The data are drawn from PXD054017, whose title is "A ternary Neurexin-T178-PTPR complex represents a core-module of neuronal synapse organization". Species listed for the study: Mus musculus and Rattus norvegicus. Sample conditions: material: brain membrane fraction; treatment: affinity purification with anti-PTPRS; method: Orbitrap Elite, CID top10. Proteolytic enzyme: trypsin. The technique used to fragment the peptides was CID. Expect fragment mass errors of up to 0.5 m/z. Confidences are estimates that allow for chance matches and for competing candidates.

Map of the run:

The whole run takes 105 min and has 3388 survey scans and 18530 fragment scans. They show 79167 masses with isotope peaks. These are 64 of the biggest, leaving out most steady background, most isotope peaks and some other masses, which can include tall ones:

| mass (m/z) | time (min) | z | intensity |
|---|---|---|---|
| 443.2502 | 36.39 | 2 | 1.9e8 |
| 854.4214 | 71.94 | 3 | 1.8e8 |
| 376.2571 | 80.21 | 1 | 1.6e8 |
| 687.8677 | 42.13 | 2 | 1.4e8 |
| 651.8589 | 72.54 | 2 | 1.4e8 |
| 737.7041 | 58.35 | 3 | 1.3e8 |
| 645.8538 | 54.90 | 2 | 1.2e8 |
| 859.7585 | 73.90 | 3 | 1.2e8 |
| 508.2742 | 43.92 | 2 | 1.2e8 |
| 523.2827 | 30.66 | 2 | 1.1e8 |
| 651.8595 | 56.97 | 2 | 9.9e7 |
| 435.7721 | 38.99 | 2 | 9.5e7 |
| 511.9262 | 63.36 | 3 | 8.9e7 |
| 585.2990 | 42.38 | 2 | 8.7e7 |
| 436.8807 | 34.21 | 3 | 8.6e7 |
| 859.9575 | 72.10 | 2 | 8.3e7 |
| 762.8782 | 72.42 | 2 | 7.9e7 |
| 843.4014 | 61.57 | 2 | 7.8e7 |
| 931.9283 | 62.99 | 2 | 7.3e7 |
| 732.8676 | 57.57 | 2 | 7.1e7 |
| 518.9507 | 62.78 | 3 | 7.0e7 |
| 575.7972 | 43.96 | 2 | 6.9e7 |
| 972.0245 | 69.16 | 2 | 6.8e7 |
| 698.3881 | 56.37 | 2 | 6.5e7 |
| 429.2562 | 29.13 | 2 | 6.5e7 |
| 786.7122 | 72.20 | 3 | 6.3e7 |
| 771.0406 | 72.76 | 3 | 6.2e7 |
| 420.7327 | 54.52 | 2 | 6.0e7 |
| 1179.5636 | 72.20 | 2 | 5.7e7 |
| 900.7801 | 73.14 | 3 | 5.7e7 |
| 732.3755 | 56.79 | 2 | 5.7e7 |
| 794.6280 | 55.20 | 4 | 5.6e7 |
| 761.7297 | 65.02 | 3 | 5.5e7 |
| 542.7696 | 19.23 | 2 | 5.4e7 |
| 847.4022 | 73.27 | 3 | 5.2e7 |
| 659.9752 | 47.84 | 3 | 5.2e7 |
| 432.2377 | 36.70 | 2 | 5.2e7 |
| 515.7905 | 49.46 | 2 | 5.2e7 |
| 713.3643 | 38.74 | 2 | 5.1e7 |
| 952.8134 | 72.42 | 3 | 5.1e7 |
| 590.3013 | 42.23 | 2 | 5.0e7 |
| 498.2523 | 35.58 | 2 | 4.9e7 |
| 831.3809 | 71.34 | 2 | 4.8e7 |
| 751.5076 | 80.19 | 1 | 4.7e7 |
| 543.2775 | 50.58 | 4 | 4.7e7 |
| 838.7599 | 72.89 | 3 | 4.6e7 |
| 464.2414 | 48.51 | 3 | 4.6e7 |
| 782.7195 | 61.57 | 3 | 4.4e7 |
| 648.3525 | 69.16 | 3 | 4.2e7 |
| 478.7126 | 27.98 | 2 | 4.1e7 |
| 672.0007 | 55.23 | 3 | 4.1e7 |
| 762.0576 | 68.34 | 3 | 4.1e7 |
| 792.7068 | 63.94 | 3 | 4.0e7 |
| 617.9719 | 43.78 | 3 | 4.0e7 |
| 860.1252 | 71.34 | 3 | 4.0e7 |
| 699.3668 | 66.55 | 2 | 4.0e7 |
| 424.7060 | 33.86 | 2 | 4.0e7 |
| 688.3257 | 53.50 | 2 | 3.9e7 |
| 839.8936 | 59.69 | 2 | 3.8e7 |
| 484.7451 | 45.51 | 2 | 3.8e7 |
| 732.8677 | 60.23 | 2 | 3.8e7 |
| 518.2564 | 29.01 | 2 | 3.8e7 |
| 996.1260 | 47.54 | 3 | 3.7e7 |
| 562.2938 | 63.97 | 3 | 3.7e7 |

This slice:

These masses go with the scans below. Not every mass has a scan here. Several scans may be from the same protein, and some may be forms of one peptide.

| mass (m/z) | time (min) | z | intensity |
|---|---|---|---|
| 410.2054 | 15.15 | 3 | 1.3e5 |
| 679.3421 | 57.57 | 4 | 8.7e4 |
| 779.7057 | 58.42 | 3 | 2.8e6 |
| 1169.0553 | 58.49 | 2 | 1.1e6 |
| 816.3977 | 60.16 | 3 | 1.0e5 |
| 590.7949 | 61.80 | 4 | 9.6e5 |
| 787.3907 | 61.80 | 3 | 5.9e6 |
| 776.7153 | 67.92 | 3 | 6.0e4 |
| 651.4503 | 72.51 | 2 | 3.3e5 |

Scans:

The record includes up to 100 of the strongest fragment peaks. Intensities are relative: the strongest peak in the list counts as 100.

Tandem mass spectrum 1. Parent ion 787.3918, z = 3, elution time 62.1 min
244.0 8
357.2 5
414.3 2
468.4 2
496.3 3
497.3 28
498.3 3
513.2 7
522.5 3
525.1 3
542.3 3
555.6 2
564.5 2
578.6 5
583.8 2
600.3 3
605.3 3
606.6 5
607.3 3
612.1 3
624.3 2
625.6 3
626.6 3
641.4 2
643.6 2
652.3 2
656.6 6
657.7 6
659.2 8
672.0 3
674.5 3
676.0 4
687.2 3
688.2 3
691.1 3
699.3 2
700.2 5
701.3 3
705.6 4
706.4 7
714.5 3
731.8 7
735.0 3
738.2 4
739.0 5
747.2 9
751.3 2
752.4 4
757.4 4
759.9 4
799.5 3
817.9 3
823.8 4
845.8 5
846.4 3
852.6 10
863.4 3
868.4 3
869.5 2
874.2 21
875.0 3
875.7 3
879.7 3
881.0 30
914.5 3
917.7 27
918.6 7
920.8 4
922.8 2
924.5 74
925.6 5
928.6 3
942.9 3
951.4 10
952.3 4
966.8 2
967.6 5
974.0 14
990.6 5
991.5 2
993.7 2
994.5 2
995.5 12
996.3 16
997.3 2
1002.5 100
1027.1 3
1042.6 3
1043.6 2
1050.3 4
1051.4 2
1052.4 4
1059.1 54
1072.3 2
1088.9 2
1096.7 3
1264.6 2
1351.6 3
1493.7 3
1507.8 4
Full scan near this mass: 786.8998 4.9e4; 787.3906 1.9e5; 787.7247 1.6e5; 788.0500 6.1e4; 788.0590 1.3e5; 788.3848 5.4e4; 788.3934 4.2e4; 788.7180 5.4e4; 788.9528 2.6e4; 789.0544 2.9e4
First choice: no reliable match

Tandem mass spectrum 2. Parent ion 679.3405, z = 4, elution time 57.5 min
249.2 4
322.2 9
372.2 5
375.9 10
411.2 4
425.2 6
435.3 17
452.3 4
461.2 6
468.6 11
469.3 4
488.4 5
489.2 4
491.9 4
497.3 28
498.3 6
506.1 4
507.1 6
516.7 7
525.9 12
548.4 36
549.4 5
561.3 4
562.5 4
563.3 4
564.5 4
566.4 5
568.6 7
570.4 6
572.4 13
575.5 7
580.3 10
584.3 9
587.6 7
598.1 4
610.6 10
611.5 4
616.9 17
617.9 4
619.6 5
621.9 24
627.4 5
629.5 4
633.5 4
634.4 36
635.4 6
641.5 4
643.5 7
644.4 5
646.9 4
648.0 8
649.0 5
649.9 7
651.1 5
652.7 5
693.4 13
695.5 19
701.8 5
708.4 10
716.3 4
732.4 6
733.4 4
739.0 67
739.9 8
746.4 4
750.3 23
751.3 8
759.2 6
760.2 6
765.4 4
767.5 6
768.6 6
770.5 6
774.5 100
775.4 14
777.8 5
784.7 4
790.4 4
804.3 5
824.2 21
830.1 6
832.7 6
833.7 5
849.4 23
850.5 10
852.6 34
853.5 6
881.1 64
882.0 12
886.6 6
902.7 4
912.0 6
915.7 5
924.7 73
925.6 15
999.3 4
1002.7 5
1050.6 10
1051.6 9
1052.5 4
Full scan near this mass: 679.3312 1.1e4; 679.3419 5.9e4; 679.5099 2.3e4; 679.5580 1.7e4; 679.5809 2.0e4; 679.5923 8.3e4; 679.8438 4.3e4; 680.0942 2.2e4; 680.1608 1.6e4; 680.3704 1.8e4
First choice: EPKDQIGVSGGVASFVC[+71.0371]QATGDPKPR (0.70)
Peaks accounted for: 497.3: y4; 498.3: y4 iso1; 572.4: y10^2+; 580.3: b5-H2O; 584.3: b12^2+; 616.9: y18^3+; 621.9: y11^2+; 693.4: b6-H2O; 695.5: y12^2+; 739.0: y13^2+; 750.3: b7-H2O; 751.3: b7-H2O iso1; 770.5: y7; 774.5: y14^2+; 824.2: y15^2+; 849.4: b8-H2O; 852.6: y16^2+; 881.1: y17^2+; 924.7: y18^2+

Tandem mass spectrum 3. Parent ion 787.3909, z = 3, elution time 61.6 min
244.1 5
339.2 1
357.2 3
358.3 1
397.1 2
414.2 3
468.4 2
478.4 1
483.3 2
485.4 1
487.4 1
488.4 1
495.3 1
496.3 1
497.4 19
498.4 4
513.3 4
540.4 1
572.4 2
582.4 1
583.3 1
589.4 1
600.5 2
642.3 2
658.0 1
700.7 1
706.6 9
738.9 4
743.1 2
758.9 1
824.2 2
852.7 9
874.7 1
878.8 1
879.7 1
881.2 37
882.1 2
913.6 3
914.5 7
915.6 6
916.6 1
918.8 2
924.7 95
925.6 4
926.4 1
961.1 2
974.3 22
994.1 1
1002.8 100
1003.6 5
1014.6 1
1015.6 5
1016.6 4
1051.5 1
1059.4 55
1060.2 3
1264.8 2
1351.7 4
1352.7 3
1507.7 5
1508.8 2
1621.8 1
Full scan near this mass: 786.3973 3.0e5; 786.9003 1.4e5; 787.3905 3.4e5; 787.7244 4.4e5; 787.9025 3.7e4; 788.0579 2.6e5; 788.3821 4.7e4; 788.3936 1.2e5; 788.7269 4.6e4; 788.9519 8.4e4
First choice: DQIGVSGGVASFVC[+57.0215]QATGD[+14.0157]PKPR (0.30)
Peaks accounted for: 244.1: b2; 357.2: b3; 397.1: b4-NH3; 414.2: b4; 497.4: y4; 498.4: y4 iso1; 513.3: b5; 706.6: y21^3+; 738.9: y13^2+; 824.2: y15^2+; 852.7: y16^2+; 881.2: y17^2+; 924.7: y18^2+; 974.3: y19^2+; 1002.8: y20^2+; 1059.4: y21^2+

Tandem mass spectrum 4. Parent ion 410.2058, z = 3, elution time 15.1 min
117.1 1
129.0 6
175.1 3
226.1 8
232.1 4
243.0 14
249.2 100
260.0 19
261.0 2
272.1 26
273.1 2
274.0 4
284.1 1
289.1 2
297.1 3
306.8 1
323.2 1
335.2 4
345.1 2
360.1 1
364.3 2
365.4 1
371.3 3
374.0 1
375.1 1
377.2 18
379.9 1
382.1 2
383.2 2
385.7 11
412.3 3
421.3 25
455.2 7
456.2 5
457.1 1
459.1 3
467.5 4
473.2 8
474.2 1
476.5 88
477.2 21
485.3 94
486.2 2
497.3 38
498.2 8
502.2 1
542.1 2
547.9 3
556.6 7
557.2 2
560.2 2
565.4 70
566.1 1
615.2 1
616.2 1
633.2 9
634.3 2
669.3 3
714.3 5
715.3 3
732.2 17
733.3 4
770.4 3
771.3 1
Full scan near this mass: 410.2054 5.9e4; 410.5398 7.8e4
First choice: VC[+57.0215]QATGDPKPR (0.99)
Peaks accounted for: 175.1: y1; 232.1: a2; 249.2: y4^2+; 260.0: b2; 272.1: y2; 335.2: y6^2+; 385.7: y7^2+; 421.3: y8^2+; 459.1: b4; 485.3: y9^2+; 497.3: y4; 498.2: y4 iso1; 565.4: y10^2+; 669.3: y6; 714.3: b7-H2O; 732.2: b7; 733.3: b7 iso1; 770.4: y7; 771.3: y7 iso1

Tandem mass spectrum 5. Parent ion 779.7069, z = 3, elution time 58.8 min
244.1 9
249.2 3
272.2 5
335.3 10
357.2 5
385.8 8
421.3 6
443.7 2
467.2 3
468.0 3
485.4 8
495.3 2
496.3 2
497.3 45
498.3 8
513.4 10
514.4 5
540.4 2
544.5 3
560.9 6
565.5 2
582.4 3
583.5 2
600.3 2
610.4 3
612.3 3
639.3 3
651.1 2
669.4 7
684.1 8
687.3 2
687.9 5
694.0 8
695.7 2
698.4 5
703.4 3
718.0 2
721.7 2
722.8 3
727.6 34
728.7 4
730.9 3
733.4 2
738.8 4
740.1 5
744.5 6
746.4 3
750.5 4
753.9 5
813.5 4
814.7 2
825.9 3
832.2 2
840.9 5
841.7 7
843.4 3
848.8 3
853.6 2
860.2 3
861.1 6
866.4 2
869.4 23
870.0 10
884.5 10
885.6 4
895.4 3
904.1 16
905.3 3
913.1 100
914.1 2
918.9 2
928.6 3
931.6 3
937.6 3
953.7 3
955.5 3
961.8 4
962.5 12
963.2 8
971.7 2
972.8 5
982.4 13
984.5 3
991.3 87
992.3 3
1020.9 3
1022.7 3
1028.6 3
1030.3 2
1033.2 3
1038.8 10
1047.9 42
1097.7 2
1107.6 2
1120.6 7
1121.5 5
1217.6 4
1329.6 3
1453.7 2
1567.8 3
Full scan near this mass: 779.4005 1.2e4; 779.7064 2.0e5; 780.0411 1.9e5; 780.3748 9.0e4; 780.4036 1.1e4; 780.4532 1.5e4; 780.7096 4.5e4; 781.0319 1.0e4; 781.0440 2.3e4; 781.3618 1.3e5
Relative to scan 4, this peptide measures about 1108.50 Da heavier. Recurring here: scan 4's y2, y4, y6, y6^2+ and y7^2+. Shifted by that mass: scan 4's b4 to 1567.8 (b16 here).
First choice: DQIGVSGGVASFVC[+47.9847]QATGDPKPR (0.90)
Peaks accounted for: 244.1: b2; 272.2: y2; 335.3: y6^2+; 357.2: b3; 385.8: y7^2+; 495.3: b5-H2O; 497.3: y4; 498.3: y4 iso1; 513.4: b5; 582.4: b6-H2O; 600.3: b6; 610.4: y11^2+; 612.3: y5; 639.3: b7-H2O; 669.4: y6; 684.1: y12^2+; 727.6: y13^2+; 813.5: b9; 814.7: b9 iso1; 869.4: y17^2+; 884.5: b10; 885.6: b10 iso1; 904.1: y18-H2O^2+; 913.1: y18^2+; 962.5: y19^2+; 982.4: y20-H2O^2+ or y20-NH3^2+; 991.3: y20^2+; 1038.8: y21-H2O^2+; 1047.9: y21^2+; 1120.6: y10; 1121.5: y10 iso1; 1453.7: y13; 1567.8: b16

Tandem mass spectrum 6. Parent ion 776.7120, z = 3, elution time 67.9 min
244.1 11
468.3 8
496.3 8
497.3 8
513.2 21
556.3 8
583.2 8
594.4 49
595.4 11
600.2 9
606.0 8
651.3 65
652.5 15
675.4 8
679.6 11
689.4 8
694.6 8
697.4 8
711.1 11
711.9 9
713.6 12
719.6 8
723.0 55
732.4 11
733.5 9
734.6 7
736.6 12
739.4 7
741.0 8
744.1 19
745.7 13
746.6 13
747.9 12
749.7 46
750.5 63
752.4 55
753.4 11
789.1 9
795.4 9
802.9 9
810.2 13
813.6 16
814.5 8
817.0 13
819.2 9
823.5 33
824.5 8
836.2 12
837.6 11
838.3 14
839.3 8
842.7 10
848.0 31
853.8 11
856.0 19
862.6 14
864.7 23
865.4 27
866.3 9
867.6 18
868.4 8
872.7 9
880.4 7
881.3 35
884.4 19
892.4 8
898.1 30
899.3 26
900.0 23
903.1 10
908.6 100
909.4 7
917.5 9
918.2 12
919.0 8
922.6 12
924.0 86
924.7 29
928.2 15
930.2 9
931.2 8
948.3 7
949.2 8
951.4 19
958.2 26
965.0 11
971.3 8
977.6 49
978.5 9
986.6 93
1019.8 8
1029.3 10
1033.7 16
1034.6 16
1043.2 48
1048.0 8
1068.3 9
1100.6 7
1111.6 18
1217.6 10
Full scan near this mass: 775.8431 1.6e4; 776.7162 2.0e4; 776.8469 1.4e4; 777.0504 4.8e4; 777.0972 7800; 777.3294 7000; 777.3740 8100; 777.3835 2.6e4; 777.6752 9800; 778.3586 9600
Relative to scan 5, the neutral mass is about 8.98 Da lighter. Recurring here: that scan's b2, b5 and b10. Moved by the same mass, divided by the ion's charge: that scan's y10 to 1111.6, y12^2+ to 679.6, y13^2+ to 723.0, y18^2+ to 908.6, y19^2+ to 958.2.
First choice: DQIGVSGGVASFVC[+57.0215]QATGD[-18.0106]PKPR (0.60) or DQIGVSGGVASFVC[+57.0215]QAT[-18.0106]GDPKPR (0.25)
Peaks accounted for (best match): 244.1: b2; 496.3: b5-NH3; 513.2: b5; 583.2: b6-NH3; 594.4: y5; 595.4: y5 iso1; 606.0: y11^2+ or y18^3+; 651.3: y6; 652.5: y6 iso1; 679.6: y12^2+; 689.4: b14^2+; 697.4: b8-NH3; 723.0: y13^2+; 752.4: y7; 789.1: b16^2+; 795.4: b9-H2O; 823.5: y8; 824.5: y8 iso1; 884.4: b10; 908.6: y18^2+; 951.4: y9; 958.2: y19^2+; 965.0: b20^2+; 977.6: y20-H2O^2+; 986.6: y20^2+; 1029.3: b21^2+; 1043.2: y21^2+; 1100.6: b12-H2O; 1111.6: y10; 1217.6: b13

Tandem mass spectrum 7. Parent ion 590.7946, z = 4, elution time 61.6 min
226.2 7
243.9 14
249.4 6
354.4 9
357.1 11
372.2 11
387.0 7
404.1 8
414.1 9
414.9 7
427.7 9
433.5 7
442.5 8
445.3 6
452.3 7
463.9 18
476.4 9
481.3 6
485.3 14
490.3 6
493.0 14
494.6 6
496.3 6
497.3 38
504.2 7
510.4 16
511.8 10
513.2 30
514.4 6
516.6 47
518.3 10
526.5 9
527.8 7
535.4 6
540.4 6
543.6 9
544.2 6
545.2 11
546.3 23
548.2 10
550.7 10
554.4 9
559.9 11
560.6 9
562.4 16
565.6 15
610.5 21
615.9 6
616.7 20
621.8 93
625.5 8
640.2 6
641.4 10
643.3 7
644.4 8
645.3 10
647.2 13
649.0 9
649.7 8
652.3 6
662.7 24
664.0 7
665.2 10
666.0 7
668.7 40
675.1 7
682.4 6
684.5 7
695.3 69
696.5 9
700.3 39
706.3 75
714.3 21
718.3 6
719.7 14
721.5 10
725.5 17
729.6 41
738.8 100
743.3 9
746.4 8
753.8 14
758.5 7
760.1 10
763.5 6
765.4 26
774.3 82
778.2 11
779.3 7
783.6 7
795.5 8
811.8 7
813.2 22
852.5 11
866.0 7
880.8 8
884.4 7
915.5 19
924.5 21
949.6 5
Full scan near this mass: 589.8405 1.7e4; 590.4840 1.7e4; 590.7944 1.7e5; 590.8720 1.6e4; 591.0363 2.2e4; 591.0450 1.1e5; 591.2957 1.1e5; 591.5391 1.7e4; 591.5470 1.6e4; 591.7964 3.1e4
Compared with scan 5, this peptide measures about 23.05 Da heavier. The peaks in common include scan 5's b3, b5, b10 and y4. Shifted by that mass, divided by the ion's charge: scan 5's y11^2+ to 621.8, y12^2+ to 695.3, y13^2+ to 738.8, y18^2+ to 924.5.
First choice: DQIGVSGGVASFVC[+71.0371]QATGDPKPR (0.70)
Peaks accounted for: 357.1: b3; 414.1: b4; 485.3: y9^2+ or a5; 497.3: y4; 513.2: b5; 516.6: y14^3+; 559.9: b12^2+; 621.8: y11^2+; 640.2: b7-NH3; 668.7: y20^3+; 695.3: y12^2+; 714.3: b8; 738.8: y13^2+; 774.3: y14^2+; 852.5: y16^2+; 884.4: b10; 924.5: y18^2+

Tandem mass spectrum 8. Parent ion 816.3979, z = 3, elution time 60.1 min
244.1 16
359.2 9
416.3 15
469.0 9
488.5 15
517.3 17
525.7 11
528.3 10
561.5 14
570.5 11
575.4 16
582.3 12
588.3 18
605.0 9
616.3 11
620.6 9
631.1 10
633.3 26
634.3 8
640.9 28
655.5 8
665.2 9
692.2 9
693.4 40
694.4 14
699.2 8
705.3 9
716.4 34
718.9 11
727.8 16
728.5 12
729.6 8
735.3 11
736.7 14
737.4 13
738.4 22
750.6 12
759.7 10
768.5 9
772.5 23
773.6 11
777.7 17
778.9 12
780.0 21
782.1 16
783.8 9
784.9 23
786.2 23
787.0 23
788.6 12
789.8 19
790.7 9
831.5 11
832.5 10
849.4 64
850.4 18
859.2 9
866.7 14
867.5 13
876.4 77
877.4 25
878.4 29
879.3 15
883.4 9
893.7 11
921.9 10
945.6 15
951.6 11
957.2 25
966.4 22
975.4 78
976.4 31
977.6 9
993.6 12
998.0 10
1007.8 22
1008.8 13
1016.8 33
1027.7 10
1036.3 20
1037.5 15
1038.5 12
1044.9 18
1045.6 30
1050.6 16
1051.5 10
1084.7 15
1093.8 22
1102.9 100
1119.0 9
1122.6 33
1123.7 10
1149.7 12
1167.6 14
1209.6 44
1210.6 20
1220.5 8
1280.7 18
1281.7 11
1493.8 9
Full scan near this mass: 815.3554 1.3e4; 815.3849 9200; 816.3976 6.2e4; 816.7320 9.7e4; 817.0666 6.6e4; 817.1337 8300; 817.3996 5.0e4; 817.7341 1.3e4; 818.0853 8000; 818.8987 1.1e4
First choice: EPKDQIGVSGGVASFVC[+57.0215]QATGDPK (0.99)
Peaks accounted for: 244.1: y2; 359.2: y3; 416.3: y4; 517.3: y5; 588.3: y6; 640.9: y12^2+; 693.4: b6-H2O; 716.4: y7; 718.9: y14^2+; 768.5: b7; 849.4: b8-H2O; 866.7: b17^2+; 876.4: y8; 877.4: y8 iso1; 975.4: y9; 976.4: y9 iso1; 1016.8: b20^2+; 1044.9: b21^2+; 1050.6: b11-H2O; 1102.9: b22^2+; 1122.6: y10; 1123.7: y10 iso1; 1167.6: b12; 1209.6: y11; 1210.6: y11 iso1; 1493.8: y15

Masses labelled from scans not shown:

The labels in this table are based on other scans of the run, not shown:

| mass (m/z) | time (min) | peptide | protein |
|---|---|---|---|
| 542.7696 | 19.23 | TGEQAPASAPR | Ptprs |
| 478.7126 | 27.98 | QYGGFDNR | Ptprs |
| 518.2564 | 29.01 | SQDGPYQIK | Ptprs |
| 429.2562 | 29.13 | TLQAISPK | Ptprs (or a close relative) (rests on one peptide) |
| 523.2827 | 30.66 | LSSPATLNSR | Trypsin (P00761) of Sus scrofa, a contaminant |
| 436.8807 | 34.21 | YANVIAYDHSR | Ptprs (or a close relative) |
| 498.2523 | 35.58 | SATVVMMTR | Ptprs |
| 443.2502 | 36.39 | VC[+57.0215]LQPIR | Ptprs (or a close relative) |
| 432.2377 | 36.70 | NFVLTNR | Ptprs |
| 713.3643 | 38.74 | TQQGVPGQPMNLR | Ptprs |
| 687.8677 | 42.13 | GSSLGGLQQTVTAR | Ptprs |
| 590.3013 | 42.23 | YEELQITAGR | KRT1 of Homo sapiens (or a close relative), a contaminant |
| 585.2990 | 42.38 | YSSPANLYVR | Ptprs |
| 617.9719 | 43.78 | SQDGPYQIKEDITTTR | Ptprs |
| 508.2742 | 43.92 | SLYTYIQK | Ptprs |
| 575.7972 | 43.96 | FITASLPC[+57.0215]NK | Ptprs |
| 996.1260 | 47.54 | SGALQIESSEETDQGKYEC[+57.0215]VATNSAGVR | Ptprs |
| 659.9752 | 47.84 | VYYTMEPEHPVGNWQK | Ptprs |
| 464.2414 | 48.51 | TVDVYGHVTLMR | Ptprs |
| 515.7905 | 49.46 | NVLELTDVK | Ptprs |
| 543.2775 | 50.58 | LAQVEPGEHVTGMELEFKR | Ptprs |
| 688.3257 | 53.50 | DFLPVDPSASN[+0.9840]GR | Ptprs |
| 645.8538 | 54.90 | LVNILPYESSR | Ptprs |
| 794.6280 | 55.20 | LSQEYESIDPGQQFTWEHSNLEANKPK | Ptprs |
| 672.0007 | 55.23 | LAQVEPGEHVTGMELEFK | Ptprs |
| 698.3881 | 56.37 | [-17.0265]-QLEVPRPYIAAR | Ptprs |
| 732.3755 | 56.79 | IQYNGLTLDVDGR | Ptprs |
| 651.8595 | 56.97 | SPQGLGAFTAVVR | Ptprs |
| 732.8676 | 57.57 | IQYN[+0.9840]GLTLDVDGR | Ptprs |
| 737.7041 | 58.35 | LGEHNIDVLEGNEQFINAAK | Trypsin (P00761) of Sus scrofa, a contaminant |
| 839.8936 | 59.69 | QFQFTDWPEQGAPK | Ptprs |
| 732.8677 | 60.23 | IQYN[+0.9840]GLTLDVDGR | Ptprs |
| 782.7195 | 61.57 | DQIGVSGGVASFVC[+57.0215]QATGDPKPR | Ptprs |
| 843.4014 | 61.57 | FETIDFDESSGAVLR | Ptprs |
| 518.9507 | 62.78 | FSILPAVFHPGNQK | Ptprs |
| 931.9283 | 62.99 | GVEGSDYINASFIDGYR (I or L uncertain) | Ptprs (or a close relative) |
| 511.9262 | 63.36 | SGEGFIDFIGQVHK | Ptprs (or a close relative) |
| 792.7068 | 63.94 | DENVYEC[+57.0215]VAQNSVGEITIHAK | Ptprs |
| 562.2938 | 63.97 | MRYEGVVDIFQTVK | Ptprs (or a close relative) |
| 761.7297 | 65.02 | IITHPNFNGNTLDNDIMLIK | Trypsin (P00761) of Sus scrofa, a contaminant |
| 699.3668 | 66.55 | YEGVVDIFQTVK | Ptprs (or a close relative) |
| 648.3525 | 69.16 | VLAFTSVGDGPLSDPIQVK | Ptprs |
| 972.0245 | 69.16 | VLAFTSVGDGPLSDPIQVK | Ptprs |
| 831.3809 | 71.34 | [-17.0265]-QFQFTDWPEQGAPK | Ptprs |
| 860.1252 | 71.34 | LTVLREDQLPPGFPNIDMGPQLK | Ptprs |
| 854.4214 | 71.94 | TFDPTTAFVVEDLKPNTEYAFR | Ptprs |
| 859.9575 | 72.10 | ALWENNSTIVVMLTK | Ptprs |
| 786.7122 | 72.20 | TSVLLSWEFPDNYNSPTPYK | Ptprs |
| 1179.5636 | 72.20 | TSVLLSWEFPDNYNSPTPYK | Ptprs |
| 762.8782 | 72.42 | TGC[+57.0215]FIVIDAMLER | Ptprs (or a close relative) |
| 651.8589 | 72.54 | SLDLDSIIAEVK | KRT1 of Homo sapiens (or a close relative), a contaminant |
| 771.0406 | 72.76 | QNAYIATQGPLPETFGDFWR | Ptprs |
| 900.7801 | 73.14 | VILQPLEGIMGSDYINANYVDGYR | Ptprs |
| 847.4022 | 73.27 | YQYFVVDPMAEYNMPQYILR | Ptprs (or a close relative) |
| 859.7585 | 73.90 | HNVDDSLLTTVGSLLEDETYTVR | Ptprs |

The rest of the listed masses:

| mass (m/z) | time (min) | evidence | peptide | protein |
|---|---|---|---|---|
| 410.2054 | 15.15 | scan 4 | VC[+57.0215]QATGDPKPR | Ptprs |
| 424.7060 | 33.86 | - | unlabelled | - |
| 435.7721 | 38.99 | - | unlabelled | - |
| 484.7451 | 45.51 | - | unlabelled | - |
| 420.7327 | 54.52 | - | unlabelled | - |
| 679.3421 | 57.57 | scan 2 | EPKDQIGVSGGVASFVC[+71.0371]QATGDPKPR (uncertain) | Ptprs, if the peptide is right |
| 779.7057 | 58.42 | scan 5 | DQIGVSGGVASFVC[+47.9847]QATGDPKPR | Ptprs |
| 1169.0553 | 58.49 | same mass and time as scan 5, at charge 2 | DQIGVSGGVASFVC[+47.9847]QATGDPKPR | Ptprs |
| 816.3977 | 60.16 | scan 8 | EPKDQIGVSGGVASFVC[+57.0215]QATGDPK | Ptprs |
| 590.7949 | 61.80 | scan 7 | DQIGVSGGVASFVC[+71.0371]QATGDPKPR (uncertain) | Ptprs, if the peptide is right |
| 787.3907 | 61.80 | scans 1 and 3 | DQIGVSGGVASFVC[+57.0215]QATGD[+14.0157]PKPR (only a guess) | Ptprs, if the peptide is right |
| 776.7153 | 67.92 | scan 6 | DQIGVSGGVASFVC[+57.0215]QATGD[-18.0106]PKPR (site uncertain) | Ptprs |
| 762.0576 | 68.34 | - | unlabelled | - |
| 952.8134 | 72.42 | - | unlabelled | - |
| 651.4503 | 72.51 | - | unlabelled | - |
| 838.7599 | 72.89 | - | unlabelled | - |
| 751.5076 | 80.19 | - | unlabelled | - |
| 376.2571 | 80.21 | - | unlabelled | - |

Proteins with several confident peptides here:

- Scans 4, 5, 6 and 8: 3 peptides of Receptor-type tyrosine-protein phosphatase S (Ptprs, B0V2N1, Mus musculus). These scans cover residues 38-63 of its 1907 residues. Scans 2, 3 and 7 may belong here too.